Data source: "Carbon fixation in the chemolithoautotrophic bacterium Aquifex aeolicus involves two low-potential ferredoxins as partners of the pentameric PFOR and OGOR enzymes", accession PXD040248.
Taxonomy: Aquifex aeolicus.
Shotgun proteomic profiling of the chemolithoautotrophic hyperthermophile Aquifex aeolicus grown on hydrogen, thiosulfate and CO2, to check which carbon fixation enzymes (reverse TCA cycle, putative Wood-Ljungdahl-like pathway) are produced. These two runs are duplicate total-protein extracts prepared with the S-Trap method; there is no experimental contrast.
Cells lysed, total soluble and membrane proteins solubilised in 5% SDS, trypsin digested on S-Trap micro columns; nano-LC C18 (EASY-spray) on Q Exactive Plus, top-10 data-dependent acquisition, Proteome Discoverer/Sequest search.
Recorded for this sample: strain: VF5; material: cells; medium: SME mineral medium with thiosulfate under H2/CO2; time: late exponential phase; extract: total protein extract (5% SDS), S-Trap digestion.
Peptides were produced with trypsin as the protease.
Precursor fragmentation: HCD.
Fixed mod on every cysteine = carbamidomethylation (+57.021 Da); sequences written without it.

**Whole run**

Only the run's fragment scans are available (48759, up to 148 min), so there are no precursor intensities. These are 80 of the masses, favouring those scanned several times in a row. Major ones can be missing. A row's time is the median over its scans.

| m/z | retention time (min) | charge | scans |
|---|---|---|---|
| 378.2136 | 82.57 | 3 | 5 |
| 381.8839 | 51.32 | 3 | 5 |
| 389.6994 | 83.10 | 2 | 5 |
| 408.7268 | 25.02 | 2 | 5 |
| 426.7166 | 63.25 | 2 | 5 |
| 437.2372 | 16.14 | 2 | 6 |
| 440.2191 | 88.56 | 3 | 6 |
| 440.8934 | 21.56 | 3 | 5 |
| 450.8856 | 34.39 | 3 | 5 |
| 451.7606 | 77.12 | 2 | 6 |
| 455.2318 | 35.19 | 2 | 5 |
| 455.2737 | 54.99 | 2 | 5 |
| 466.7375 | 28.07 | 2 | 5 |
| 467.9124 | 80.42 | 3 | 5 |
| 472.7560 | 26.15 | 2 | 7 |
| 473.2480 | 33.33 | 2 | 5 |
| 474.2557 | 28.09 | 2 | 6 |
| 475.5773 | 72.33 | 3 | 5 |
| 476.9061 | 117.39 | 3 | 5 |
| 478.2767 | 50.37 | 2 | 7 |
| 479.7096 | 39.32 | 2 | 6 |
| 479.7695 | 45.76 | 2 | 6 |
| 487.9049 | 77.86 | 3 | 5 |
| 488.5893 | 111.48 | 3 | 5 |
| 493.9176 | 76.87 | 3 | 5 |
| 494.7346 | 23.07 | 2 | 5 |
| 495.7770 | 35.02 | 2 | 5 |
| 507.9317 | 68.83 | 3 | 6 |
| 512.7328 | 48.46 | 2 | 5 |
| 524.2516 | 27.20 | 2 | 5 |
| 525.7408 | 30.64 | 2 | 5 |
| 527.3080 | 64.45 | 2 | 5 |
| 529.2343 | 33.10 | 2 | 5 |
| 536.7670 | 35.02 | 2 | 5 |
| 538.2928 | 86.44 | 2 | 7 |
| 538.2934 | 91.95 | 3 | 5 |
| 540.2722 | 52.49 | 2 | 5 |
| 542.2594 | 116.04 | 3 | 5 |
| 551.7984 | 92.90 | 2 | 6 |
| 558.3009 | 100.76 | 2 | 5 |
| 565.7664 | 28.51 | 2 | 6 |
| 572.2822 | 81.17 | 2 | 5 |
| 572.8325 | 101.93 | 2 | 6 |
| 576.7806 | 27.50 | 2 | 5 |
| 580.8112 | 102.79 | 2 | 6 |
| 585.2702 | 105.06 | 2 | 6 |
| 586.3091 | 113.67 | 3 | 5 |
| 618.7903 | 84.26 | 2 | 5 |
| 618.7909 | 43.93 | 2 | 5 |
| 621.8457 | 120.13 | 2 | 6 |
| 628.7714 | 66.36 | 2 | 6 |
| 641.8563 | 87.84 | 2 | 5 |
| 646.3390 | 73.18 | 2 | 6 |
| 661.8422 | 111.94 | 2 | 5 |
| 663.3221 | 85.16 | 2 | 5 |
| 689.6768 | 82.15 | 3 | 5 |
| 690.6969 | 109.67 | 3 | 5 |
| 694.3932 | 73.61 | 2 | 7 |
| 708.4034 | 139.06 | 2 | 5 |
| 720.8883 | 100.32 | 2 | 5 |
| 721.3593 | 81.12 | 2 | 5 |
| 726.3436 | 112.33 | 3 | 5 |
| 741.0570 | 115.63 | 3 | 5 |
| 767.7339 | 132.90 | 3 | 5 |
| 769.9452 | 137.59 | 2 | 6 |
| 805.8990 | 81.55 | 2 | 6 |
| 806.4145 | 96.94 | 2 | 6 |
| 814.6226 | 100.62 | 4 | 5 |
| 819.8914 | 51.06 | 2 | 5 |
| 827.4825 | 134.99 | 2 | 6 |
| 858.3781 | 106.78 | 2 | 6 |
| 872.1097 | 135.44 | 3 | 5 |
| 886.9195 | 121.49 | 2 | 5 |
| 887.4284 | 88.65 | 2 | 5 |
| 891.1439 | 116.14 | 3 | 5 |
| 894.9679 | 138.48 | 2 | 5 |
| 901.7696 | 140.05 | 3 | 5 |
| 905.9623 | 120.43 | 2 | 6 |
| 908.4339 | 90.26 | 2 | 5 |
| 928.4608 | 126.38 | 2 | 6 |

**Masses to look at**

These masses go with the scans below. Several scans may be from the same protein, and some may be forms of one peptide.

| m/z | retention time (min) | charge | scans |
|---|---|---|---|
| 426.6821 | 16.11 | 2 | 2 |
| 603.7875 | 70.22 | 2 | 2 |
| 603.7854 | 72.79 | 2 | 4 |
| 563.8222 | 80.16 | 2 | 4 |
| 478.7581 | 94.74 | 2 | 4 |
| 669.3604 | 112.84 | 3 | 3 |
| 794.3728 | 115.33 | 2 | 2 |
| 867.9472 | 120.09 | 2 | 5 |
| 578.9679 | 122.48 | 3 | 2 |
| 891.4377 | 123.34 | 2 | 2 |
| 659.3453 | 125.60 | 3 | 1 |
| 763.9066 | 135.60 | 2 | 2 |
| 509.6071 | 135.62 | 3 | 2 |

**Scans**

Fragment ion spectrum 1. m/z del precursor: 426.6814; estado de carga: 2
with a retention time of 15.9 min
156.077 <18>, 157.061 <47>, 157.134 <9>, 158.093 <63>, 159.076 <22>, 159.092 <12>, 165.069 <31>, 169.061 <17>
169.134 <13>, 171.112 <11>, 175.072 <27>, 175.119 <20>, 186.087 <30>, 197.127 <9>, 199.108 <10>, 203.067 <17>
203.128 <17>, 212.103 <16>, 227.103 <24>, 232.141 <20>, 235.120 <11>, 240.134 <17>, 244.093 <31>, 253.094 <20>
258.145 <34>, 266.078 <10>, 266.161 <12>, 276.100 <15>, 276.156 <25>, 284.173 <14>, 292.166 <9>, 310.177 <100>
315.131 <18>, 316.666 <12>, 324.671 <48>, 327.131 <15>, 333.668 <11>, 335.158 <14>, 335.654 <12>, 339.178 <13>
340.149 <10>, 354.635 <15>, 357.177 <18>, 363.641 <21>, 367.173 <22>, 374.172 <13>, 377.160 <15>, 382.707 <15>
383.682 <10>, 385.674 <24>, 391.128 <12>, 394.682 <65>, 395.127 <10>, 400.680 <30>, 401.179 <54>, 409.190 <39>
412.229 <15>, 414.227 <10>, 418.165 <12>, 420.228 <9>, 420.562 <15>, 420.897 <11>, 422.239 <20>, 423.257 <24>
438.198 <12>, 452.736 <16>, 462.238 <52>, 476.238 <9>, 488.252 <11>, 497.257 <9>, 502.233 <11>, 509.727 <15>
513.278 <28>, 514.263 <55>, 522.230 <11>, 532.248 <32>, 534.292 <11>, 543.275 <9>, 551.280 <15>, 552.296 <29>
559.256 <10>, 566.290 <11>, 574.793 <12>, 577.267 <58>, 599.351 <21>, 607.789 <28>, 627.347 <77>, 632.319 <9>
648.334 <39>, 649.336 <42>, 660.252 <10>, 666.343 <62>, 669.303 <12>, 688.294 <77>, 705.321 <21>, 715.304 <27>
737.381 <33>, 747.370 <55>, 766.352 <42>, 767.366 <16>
Rank 1: unknown

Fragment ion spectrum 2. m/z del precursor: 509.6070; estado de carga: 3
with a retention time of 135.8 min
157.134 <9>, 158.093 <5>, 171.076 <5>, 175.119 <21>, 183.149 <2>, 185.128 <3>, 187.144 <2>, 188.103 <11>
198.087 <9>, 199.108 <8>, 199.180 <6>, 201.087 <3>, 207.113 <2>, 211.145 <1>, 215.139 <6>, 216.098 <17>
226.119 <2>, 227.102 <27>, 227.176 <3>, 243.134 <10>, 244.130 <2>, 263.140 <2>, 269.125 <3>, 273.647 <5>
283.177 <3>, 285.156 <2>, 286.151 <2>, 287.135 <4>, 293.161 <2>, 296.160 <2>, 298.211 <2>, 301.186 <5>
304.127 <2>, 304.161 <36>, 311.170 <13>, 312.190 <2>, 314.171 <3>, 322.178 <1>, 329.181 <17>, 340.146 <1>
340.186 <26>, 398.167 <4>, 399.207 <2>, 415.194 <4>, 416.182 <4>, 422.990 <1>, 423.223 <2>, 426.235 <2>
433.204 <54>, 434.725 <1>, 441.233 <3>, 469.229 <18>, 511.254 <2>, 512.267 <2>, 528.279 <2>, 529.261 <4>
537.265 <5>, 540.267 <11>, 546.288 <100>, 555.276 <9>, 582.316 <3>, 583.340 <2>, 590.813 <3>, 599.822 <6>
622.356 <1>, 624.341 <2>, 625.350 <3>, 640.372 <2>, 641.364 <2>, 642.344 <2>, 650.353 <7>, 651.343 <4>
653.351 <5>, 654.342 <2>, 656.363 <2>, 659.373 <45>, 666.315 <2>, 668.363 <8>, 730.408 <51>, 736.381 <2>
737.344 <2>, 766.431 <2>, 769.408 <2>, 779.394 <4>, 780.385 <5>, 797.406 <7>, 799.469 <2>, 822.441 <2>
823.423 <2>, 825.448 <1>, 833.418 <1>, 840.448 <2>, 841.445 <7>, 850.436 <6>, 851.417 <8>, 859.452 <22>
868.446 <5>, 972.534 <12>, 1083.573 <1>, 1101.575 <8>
Rank 1: NTLPELEALLEER
Certainty: secure, 99%
Not ruled out: n/a
Peak annotations: 175.12: y1, 304.16: y2, 433.20: y3, 546.29: y4, 273.65: y4++, 659.37: y5, 730.41: y6, 859.45: y7, 972.53: y8, 1101.58: y9, 599.82: y10++, 656.36: y11++, 216.10: b2, 329.18: b3, 426.24: b4, 555.28: b5, 668.36: b6, 797.41: b7, 868.45: b8, 158.09: y1-NH3, 286.15: y2-H2O, 287.14: y2-NH3, 415.19: y3-H2O, 416.18: y3-NH3, 528.28: y4-H2O, 529.26: y4-NH3, 641.36: y5-H2O, 642.34: y5-NH3, 841.45: y7-H2O, 1083.57: y9-H2O, 590.81: y10-H2O++, 198.09: b2-H2O, 311.17: b3-H2O, 537.27: b5-H2O, 650.35: b6-H2O, 779.39: b7-H2O, 780.39: b7-NH3, 850.44: b8-H2O, 851.42: b8-NH3, 188.10: a2, 301.19: a3, 769.41: a7, 840.45: a8, 157.13: internal AL-CO, 183.15: internal LP-CO, 185.13: internal AL, 187.14: internal TL-CO, 199.11: internal PE-CO, 199.18: internal LL-CO, 201.09: internal EA, 211.15: internal LP, 215.14: internal TL, 227.10: internal PE, 227.18: internal LL, 243.13: internal EL, 296.16: internal LEA-H2O, 298.21: internal ALL, 312.19: internal TLP, 314.17: internal LEA, 322.18: internal LPE-H2O, 340.19: internal LPE, 441.23: internal TLPE, 469.23: internal PELE, 540.27: internal PELEA, 653.35: internal PELEAL

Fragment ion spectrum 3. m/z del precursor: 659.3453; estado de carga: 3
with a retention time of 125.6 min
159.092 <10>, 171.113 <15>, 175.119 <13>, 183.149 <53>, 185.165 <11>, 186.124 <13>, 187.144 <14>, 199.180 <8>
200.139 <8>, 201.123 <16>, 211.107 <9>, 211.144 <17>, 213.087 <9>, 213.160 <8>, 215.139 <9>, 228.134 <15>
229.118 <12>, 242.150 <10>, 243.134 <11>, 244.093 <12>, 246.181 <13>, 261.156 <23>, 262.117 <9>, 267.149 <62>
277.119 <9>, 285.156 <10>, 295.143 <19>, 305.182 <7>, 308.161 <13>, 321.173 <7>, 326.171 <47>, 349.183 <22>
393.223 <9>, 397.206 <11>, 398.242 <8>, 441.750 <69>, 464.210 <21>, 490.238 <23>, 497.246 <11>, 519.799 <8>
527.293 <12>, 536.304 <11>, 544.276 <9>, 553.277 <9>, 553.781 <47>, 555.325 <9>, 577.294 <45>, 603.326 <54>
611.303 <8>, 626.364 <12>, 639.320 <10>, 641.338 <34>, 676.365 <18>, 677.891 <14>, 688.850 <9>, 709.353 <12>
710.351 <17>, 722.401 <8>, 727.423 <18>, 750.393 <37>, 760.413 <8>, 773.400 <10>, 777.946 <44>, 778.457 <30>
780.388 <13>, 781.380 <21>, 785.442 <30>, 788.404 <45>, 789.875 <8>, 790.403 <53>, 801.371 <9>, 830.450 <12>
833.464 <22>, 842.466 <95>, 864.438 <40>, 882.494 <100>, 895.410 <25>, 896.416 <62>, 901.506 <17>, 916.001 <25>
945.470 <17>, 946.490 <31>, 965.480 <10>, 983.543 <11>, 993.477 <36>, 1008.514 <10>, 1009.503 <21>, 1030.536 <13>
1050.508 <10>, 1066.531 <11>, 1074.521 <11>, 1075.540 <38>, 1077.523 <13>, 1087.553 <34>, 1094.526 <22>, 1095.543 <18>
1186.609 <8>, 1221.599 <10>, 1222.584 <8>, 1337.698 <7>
Rank 1: REIQNFLEGVNVIDSSR
Certainty: secure, 99%
Not ruled out: n/a
Peak annotations: 175.12: y1, 349.18: y3, 464.21: y4, 577.29: y5, 676.37: y6, 790.40: y7, 946.49: y9, 1075.54: y10, 527.29: b4, 641.34: b5, 321.17: b5++, 788.40: b6, 1030.54: b8, 1087.55: b9, 544.28: b9++, 1186.61: b10, 780.39: y14-H2O++, 760.41: a6

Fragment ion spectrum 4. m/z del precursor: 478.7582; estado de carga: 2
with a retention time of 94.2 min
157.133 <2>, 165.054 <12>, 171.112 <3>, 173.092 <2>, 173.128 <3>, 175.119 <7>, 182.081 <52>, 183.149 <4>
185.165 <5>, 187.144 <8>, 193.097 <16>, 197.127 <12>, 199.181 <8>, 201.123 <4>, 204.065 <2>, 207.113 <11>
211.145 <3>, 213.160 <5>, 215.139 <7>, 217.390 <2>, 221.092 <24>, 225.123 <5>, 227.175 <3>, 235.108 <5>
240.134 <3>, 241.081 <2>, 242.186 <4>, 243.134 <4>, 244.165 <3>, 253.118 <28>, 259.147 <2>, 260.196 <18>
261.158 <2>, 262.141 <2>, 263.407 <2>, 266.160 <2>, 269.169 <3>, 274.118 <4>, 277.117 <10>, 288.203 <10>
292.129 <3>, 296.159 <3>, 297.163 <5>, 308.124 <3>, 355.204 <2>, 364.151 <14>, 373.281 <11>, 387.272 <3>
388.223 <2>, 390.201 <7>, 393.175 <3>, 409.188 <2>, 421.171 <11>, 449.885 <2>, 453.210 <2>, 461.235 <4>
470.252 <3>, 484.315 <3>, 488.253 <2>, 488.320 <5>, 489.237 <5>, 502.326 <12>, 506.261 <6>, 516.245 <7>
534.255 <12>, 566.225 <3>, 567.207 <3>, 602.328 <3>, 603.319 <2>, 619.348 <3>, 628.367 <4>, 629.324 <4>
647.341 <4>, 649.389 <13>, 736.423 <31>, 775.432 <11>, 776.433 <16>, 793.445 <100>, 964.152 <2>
Rank 1: YGSFELLK
Certainty: secure, 99%
Not ruled out: n/a
Peak annotations: 260.20: y2, 373.28: y3, 502.33: y4, 649.39: y5, 736.42: y6, 793.45: y7, 221.09: b2, 308.12: b3, 242.19: y2-H2O, 484.32: y4-H2O, 775.43: y7-H2O, 388.22: y7-H2O++, 566.23: b5-H2O, 193.10: a2, 199.18: internal LL-CO, 207.11: internal SF-CO, 215.14: internal EL-CO, 225.12: internal EL-H2O, 227.18: internal LL, 235.11: internal SF, 243.13: internal EL, 274.12: internal GSF-H2O, 277.12: internal FE, 292.13: internal GSF, 364.15: internal SFE, 390.20: internal FEL, 421.17: internal GSFE

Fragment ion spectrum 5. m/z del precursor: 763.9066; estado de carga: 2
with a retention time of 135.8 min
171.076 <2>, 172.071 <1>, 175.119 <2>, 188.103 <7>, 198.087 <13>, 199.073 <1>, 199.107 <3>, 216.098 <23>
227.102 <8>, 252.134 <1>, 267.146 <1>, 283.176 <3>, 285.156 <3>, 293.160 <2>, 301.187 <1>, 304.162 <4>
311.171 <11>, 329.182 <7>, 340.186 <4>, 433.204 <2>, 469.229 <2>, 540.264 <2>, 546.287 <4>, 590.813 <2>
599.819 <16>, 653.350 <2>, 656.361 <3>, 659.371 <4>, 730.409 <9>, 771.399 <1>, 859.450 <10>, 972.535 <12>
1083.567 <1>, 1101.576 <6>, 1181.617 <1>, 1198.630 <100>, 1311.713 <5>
The same neutral mass as scan 2, in a different charge state and at about the same time. Recurring here: scan 2's y4, y5, y6, y7, y8, y9, y10++ and y11++.
Rank 1: NTLPELEALLEER
Certainty: secure, 99%
Not ruled out: n/a
Peak annotations: 175.12: y1, 304.16: y2, 433.20: y3, 546.29: y4, 659.37: y5, 730.41: y6, 859.45: y7, 972.54: y8, 1101.58: y9, 1198.63: y10, 599.82: y10++, 1311.71: y11, 656.36: y11++, 216.10: b2, 329.18: b3, 1083.57: y9-H2O, 590.81: y10-H2O++, 198.09: b2-H2O, 199.07: b2-NH3, 311.17: b3-H2O, 188.10: a2, 301.19: a3, 199.11: internal PE-CO, 227.10: internal PE, 340.19: internal LPE, 469.23: internal PELE, 540.26: internal PELEA, 653.35: internal PELEAL

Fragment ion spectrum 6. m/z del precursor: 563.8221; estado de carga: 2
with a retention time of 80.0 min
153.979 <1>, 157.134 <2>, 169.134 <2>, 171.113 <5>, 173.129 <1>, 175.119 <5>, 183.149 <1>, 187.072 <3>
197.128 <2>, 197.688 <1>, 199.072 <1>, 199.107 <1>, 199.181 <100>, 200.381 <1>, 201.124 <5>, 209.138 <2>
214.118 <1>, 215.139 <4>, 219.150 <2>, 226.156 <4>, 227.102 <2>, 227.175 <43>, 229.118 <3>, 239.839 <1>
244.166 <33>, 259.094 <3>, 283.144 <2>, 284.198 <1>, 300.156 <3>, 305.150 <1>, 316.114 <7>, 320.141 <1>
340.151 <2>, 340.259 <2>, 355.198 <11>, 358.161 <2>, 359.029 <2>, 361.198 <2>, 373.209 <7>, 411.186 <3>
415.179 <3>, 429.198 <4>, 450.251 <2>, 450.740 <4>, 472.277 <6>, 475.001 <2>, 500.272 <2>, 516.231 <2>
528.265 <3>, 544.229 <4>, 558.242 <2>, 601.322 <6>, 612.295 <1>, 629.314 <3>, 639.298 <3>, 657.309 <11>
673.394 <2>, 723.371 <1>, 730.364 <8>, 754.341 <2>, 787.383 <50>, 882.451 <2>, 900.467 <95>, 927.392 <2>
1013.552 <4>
Rank 1: LILGEEVEPK
Certainty: secure, 99%
Not ruled out: n/a
Peak annotations: 244.17: y2, 373.21: y3, 472.28: y4, 601.32: y5, 730.36: y6, 787.38: y7, 900.47: y8, 450.74: y8++, 1013.55: y9, 227.18: b2, 340.26: b3, 226.16: y2-H2O, 355.20: y3-H2O, 882.45: y8-H2O, 199.18: a2, 171.11: internal LG, 187.07: internal GE, 199.11: internal EP-CO, 201.12: internal EV-CO, 227.10: internal EP, 229.12: internal EV, 259.09: internal EE, 284.20: internal ILG, 300.16: internal LGE, 316.11: internal GEE, 340.15: internal EEV-H2O, 358.16: internal EEV, 415.18: internal GEEV, 429.20: internal LGEE

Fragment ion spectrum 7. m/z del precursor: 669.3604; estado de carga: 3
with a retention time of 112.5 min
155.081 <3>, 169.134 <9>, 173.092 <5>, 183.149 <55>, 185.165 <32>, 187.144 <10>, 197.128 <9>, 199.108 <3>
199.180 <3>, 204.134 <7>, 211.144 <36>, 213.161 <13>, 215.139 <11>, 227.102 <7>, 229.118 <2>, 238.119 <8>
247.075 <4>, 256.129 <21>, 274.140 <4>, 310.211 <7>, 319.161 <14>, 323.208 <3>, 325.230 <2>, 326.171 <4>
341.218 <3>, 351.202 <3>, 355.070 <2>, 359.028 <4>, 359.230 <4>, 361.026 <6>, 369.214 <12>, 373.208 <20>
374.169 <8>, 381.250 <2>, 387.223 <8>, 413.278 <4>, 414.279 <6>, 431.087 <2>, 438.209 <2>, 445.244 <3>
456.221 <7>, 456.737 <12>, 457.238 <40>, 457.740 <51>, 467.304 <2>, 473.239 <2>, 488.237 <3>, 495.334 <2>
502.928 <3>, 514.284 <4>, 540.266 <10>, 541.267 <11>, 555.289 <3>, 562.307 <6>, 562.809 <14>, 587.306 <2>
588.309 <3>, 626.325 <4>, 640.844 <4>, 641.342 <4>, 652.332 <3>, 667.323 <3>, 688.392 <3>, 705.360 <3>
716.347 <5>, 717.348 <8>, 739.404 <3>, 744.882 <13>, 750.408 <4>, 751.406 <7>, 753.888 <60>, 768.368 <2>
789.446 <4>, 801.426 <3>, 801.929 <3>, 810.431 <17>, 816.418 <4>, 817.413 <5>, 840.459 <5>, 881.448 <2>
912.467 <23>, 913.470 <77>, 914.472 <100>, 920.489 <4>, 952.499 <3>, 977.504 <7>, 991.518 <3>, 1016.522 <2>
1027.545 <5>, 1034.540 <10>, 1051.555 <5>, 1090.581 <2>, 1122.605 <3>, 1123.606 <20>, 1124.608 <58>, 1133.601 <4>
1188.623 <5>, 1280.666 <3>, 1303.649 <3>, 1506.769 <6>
Rank 1: ATTIIPEFVGHTIAVHN(+0.98)GK
Certainty: secure, 99%
Not ruled out: n/a
Peak annotations: 204.13: y2, 319.16: y3, 456.22: y4, 555.29: y5, 626.33: y6, 739.40: y7, 840.46: y8, 977.50: y9, 1034.54: y10, 1133.60: y11, 1280.67: y12, 640.84: y12++, 705.36: y13++, 1506.77: y14, 753.89: y14++, 810.43: y15++, 173.09: b2, 274.14: b3, 387.22: b4, 438.21: y4-H2O, 1016.52: y10-H2O, 744.88: y14-H2O++, 801.43: y15-H2O++, 801.93: y15-NH3++, 155.08: b2-H2O, 256.13: b3-H2O, 369.21: b4-H2O, 359.23: a4, 374.17: internal PEF, 473.24: internal PEFV, 667.32: internal PEFVGH, 641.34: y12++ M+1

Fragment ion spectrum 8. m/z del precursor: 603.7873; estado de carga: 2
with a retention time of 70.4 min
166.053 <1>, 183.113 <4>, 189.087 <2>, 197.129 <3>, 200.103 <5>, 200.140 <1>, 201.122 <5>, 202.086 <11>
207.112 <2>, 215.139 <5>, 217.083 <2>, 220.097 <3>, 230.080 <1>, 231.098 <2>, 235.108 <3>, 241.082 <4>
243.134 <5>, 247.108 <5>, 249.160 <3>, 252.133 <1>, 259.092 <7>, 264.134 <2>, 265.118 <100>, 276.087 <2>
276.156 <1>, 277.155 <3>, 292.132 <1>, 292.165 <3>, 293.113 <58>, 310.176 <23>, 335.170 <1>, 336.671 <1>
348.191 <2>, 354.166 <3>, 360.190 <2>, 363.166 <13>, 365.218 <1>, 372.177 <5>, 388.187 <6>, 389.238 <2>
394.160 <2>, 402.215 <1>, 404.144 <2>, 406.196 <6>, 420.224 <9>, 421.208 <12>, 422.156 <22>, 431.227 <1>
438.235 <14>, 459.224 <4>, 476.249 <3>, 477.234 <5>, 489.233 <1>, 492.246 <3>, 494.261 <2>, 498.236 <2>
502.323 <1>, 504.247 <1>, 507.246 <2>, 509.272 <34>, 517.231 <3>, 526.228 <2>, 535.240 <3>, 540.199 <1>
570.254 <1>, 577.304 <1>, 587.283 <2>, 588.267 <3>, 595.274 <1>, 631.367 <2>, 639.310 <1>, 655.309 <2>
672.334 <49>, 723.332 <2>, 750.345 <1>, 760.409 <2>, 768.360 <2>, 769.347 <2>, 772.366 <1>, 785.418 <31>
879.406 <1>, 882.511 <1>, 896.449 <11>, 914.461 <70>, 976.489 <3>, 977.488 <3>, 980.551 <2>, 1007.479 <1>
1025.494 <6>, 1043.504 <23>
Rank 1: YEELYAQYK
Certainty: secure, 99%
Not ruled out: n/a
Peak annotations: 310.18: y2, 438.24: y3, 509.27: y4, 672.33: y5, 336.67: y5++, 785.42: y6, 914.46: y7, 1043.50: y8, 293.11: b2, 422.16: b3, 535.24: b4, 769.35: b6, 292.17: y2-H2O, 420.22: y3-H2O, 421.21: y3-NH3, 492.25: y4-NH3, 655.31: y5-NH3, 896.45: y7-H2O, 1025.49: y8-H2O, 404.14: b3-H2O, 517.23: b4-H2O, 265.12: a2, 394.16: a3, 507.25: a4, 595.27: parent-NH3++, 200.10: internal AQ, 207.11: internal YA-CO, 215.14: internal EL-CO, 231.10: internal EE-CO, 235.11: internal YA, 241.08: internal EE-H2O, 243.13: internal EL, 249.16: internal LY-CO, 259.09: internal EE, 277.16: internal LY, 348.19: internal LYA, 354.17: internal EEL-H2O, 363.17: internal YAQ, 372.18: internal EEL, 388.19: internal ELY-H2O, 406.20: internal ELY, 476.25: internal LYAQ, 477.23: internal ELYA, 526.23: internal YAQY
Probably mixed in: EVSEEELLEK/2 at m/z 602.80, with 276.16: y2, 389.24: y3, 502.32: y4, 631.37: y5, 760.41: y6, 976.49: y8

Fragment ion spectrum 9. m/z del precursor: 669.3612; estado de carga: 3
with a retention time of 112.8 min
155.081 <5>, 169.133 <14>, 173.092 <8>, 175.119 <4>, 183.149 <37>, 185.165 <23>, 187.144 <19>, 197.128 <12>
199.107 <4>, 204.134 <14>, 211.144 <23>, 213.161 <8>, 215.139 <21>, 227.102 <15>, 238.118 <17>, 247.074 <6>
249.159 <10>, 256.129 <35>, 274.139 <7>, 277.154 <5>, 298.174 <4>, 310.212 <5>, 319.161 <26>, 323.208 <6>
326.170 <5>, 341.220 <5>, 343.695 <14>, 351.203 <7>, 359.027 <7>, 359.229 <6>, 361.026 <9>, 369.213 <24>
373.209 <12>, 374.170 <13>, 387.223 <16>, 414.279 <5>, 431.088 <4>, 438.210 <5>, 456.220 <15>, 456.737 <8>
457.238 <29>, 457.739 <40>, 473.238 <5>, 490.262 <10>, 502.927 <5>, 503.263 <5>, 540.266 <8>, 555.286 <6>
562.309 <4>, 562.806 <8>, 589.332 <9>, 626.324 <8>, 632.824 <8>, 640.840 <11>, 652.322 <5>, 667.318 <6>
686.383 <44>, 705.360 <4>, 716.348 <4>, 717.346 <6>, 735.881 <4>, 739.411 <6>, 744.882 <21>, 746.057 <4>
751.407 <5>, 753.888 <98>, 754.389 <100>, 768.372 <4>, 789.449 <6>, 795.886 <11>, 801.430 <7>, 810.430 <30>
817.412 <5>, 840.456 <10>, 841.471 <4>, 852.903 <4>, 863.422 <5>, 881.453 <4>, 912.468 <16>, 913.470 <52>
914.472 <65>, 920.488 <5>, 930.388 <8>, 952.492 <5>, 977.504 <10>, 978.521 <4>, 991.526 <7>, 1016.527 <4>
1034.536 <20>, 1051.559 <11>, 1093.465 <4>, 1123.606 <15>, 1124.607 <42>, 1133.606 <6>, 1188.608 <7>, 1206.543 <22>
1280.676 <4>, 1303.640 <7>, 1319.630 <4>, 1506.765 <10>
The same precursor as scan 7 and at about the same time. Recurring here: that scan's y10, y11, y12, y12++, y13++, y14, y14++ and y15++.
Rank 1: ATTIIPEFVGHTIAVHN(+0.98)GK
Certainty: secure, 99%
Not ruled out: n/a
Peak annotations: 204.13: y2, 319.16: y3, 456.22: y4, 555.29: y5, 626.32: y6, 739.41: y7, 840.46: y8, 1034.54: y10, 1133.61: y11, 1280.68: y12, 640.84: y12++, 705.36: y13++, 1506.77: y14, 753.89: y14++, 810.43: y15++, 173.09: b2, 274.14: b3, 387.22: b4, 438.21: y4-H2O, 1016.53: y10-H2O, 744.88: y14-H2O++, 801.43: y15-H2O++, 155.08: b2-H2O, 256.13: b3-H2O, 369.21: b4-H2O, 359.23: a4, 374.17: internal PEF, 473.24: internal PEFV, 667.32: internal PEFVGH, 754.39: y14++ M+1

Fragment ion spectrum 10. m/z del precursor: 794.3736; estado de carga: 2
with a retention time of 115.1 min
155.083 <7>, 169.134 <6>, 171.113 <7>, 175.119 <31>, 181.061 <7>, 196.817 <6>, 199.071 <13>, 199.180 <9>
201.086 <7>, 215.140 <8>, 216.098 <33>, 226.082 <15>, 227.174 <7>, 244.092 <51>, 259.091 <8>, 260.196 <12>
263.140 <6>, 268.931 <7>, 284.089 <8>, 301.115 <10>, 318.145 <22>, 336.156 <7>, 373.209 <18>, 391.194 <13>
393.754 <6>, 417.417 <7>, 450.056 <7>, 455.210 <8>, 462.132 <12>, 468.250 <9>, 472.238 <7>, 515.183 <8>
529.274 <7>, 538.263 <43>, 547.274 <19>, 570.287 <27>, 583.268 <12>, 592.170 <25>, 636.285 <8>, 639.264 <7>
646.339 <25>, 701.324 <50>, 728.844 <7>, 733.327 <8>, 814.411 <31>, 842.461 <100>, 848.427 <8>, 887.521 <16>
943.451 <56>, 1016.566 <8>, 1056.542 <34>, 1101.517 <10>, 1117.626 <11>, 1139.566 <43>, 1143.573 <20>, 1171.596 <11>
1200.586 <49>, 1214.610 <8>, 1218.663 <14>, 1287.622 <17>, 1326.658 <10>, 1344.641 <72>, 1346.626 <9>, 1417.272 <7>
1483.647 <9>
Rank 1: NEGSGSLELYFTDR
Certainty: probable, 90%
Not ruled out: n/a
Peak annotations: 175.12: y1, 391.19: y3, 538.26: y4, 701.32: y5, 814.41: y6, 943.45: y7, 472.24: y7++, 1056.54: y8, 1143.57: y9, 1200.59: y10, 1287.62: y11, 1344.64: y12, 244.09: b2, 301.12: b3, 728.84: y13-NH3++, 226.08: b2-H2O, 284.09: b3-NH3, 216.10: a2

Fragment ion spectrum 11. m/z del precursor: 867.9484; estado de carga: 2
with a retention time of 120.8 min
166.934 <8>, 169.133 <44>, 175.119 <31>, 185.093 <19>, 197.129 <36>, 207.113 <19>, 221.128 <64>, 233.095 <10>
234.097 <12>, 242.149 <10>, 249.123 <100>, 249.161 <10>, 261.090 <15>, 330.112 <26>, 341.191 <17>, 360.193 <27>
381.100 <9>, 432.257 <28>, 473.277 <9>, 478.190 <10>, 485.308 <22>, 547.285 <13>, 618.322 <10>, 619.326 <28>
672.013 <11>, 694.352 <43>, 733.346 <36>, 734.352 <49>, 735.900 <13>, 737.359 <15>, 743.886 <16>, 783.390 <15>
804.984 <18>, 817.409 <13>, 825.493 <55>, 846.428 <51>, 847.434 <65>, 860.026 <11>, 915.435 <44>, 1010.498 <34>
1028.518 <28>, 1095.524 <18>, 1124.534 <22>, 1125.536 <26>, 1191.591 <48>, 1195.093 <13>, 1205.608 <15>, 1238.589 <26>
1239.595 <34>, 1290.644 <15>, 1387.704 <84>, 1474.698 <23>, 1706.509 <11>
Rank 1: TFVPVYITQDMVGHK
Certainty: secure, 99%
Not ruled out: n/a
Peak annotations: 341.19: y3, 915.44: y8, 1028.52: y9, 1191.59: y10, 1290.64: y11, 1387.70: y12, 694.35: y12++, 743.89: y13++, 817.41: y14++, 249.12: b2, 1010.50: y9-H2O, 221.13: a2, 360.19: internal PVY, 473.28: internal PVYI
Probably mixed in: EMSFNNYLDADSAVR/2 at m/z 866.38, with 175.12: y1, 261.09: b2, 432.26: y4, 547.29: y5, 618.32: y6, 733.35: y7, 846.43: y8

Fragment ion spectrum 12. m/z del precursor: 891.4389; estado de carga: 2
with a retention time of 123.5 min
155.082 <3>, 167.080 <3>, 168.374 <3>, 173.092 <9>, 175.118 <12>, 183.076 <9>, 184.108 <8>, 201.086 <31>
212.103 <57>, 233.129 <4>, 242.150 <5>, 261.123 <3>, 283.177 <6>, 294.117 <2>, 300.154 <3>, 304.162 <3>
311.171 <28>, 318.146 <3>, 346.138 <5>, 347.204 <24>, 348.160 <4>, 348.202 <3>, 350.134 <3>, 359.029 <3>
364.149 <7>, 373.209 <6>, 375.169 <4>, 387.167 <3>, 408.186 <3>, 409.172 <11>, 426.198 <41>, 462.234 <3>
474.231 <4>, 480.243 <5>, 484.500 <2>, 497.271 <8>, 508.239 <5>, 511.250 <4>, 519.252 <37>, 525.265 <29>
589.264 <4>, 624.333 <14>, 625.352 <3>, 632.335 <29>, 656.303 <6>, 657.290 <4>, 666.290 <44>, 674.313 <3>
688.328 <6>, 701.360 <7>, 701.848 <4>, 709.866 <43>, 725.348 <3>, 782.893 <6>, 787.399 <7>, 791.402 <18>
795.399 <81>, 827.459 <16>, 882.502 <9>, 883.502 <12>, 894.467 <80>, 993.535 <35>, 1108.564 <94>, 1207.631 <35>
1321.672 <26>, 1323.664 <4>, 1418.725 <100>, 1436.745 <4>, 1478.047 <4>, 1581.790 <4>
Rank 1: EAYPNVDVVYLGDTAR
Certainty: secure, 99%
Not ruled out: n/a
Peak annotations: 175.12: y1, 347.20: y3, 462.23: y4, 519.25: y5, 632.34: y6, 795.40: y7, 894.47: y8, 993.54: y9, 497.27: y9++, 1108.56: y10, 1207.63: y11, 1321.67: y12, 1418.73: y13, 709.87: y13++, 1581.79: y14, 791.40: y14++, 201.09: b2, 364.15: b3, 674.31: b6, 701.36: y13-NH3++, 183.08: b2-H2O, 346.14: b3-H2O, 656.30: b6-H2O, 657.29: b6-NH3, 173.09: a2, 184.11: internal PN-CO, 212.10: internal PN, 233.13: internal YP-CO, 261.12: internal YP, 311.17: internal PNV, 375.17: internal YPN, 426.20: internal PNVD, 474.23: internal YPNV, 525.27: internal PNVDV, 624.33: internal PNVDVV

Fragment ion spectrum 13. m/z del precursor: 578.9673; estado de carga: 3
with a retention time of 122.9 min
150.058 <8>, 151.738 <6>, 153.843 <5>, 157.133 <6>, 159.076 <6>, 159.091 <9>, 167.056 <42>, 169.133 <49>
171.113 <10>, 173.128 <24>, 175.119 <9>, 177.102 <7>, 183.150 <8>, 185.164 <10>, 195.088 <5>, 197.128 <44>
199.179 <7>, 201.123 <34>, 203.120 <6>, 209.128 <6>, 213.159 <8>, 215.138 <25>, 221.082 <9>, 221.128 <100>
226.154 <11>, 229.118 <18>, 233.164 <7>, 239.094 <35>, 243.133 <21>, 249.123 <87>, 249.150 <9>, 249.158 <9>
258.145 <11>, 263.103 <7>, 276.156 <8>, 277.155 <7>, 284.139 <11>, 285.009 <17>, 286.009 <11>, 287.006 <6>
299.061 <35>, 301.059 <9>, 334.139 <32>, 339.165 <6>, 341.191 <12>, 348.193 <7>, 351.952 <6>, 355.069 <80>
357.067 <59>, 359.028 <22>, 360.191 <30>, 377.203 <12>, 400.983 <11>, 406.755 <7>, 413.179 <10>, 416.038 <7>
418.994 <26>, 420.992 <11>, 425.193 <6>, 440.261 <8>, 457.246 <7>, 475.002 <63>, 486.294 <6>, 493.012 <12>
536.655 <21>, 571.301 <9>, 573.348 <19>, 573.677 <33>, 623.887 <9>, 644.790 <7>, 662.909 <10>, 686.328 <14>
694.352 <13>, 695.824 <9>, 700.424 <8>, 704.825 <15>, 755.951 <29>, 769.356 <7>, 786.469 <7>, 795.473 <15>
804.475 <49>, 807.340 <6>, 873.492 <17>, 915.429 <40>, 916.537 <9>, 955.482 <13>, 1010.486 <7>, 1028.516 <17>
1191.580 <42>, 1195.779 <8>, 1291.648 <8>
The same neutral mass as scan 11, in a different charge state, but 2 min later. The peaks in common include that scan's b2, y3, y8, y9, y10 and y12++.
Rank 1: TFVPVYITQDMVGHK
Certainty: secure, 99%
Not ruled out: n/a
Peak annotations: 341.19: y3, 440.26: y4, 571.30: y5, 686.33: y6, 915.43: y8, 1028.52: y9, 1191.58: y10, 694.35: y12++, 249.12: b2, 348.19: b3, 221.13: a2, 360.19: internal PVY, 425.19: internal MVGH

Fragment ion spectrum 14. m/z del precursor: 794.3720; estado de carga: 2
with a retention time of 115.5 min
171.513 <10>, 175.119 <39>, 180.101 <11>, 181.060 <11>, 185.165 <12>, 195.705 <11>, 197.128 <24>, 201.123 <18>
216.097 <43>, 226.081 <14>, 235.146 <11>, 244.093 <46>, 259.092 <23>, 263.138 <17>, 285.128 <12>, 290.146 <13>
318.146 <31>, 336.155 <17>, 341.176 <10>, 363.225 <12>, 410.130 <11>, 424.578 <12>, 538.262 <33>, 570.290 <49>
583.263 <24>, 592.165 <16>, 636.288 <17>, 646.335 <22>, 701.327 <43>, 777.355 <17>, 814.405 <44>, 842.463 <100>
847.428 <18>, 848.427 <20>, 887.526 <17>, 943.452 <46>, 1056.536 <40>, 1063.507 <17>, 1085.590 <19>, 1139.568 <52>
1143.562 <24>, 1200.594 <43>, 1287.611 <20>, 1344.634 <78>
Same precursor as scan 10 and at about the same time. Recurring here: that scan's y5, y6, y7, y8, y9, y10, y11 and y12.
Rank 1: NEGSGSLELYFTDR
Certainty: probable, 90%
Not ruled out: n/a
Peak annotations: 175.12: y1, 290.15: y2, 538.26: y4, 701.33: y5, 814.41: y6, 943.45: y7, 1056.54: y8, 1143.56: y9, 1200.59: y10, 1287.61: y11, 1344.63: y12, 244.09: b2, 226.08: b2-H2O, 216.10: a2, 201.12: internal SL

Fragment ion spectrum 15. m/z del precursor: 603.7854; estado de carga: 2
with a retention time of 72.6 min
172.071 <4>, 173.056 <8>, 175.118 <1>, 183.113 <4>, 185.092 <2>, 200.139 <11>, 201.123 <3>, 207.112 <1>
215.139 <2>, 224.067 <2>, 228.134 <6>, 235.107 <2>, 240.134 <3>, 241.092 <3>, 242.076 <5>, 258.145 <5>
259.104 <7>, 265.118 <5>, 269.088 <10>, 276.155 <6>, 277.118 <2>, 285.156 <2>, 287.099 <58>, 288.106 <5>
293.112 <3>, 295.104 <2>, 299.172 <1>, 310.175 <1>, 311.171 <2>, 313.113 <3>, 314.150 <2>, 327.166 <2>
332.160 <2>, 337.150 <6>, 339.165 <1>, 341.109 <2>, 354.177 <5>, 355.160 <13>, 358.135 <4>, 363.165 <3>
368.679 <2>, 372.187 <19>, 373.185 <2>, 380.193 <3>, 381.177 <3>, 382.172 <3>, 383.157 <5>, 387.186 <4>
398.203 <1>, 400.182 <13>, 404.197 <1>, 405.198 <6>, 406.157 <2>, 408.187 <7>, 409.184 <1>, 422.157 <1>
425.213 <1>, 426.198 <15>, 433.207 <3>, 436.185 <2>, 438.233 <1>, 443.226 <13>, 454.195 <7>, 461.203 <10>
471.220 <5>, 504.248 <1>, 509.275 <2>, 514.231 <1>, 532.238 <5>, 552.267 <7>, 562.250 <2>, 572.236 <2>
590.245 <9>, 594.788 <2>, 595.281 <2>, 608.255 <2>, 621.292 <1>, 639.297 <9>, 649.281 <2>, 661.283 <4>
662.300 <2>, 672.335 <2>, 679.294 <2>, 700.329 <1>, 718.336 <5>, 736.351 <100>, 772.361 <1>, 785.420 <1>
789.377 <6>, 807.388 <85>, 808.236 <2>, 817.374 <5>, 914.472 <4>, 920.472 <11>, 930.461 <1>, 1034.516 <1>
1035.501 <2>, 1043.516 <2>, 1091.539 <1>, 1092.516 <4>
Same precursor as scan 8, but 2 min later. Recurring here: that scan's b3, y2, y3, y4, y5, y6, y7 and y8.
Rank 1: YEELYAQYK
Certainty: probable, 90%
Not ruled out: n/a
Peak annotations: 310.18: y2, 438.23: y3, 509.28: y4, 672.34: y5, 785.42: y6, 914.47: y7, 1043.52: y8, 293.11: b2, 422.16: b3, 265.12: a2, 594.79: parent-H2O++, 595.28: parent-NH3++

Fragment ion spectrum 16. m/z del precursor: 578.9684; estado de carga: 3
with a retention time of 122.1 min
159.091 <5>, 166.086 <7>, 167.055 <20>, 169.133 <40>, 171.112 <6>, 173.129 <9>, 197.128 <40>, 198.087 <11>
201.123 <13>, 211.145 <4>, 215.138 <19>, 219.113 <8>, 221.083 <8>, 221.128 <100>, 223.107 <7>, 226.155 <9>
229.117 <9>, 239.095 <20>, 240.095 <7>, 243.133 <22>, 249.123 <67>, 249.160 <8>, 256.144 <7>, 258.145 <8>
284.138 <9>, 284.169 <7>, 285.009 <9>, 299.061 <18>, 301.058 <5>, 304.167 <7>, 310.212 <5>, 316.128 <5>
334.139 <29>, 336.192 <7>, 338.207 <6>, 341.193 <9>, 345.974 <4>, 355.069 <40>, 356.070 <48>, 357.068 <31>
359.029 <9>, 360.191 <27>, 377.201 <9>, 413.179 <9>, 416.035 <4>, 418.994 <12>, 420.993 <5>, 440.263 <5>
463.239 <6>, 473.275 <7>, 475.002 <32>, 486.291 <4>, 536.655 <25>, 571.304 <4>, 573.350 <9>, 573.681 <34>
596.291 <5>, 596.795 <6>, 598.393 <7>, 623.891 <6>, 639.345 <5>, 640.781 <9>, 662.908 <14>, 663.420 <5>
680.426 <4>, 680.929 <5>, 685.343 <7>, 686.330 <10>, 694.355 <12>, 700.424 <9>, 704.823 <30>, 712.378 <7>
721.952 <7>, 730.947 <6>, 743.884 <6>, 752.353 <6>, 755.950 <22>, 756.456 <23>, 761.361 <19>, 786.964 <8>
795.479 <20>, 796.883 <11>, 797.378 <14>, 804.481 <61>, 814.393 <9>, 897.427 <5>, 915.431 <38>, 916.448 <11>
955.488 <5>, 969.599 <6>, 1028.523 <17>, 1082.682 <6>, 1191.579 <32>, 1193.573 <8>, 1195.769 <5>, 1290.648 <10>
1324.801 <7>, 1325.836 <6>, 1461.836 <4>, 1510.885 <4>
Same neutral mass as scan 11, at another charge. Recurring here: scan 11's b2, y3, y8, y9, y10, y11, y12++ and y13++.
Rank 1: TFVPVYITQDMVGHK
Certainty: secure, 99%
Not ruled out: n/a
Peak annotations: 284.17: y2, 341.19: y3, 440.26: y4, 571.30: y5, 686.33: y6, 814.39: y7, 915.43: y8, 1028.52: y9, 1191.58: y10, 596.29: y10++, 1290.65: y11, 694.36: y12++, 463.24: y12+++, 743.88: y13++, 249.12: b2, 897.43: y8-H2O, 685.34: y12-H2O++, 221.13: a2, 360.19: internal PVY, 473.28: internal PVYI, 596.80: y10++ M+1

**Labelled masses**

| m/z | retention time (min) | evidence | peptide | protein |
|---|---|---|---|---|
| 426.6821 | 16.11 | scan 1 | unknown | - |
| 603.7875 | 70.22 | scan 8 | YEELYAQYK | rpsS |
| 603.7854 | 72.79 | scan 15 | YEELYAQYK | rpsS |
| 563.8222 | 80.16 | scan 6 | LILGEEVEPK | murI |
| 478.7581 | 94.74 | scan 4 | YGSFELLK | rpsS |
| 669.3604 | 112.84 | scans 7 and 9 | ATTIIPEFVGHTIAVHN(+0.98)GK | rpsS |
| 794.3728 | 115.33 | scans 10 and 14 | NEGSGSLELYFTDR | murI |
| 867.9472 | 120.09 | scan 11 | TFVPVYITQDMVGHK | rpsS |
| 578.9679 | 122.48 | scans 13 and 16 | TFVPVYITQDMVGHK | rpsS |
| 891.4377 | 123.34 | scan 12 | EAYPNVDVVYLGDTAR | murI |
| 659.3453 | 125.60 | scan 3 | REIQNFLEGVNVIDSSR | murI |
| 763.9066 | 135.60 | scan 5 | NTLPELEALLEER | rpsS |
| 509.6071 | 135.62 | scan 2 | NTLPELEALLEER | rpsS |

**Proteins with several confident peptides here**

- Scans 2, 4, 5, 7, 8, 9, 11, 13, 15 and 16: 5 peptides of Small ribosomal subunit protein uS19 (rpsS, O66435). These scans cover residues 8-15, 18-30, 86-94 and 129-162 of its 186 residues.
- Scans 3, 6, 10, 12 and 14: 4 peptides of Glutamate racemase (murI, O66662). These scans cover residues 21-36, 186-202, 214-227 and 237-246 of its 254 residues.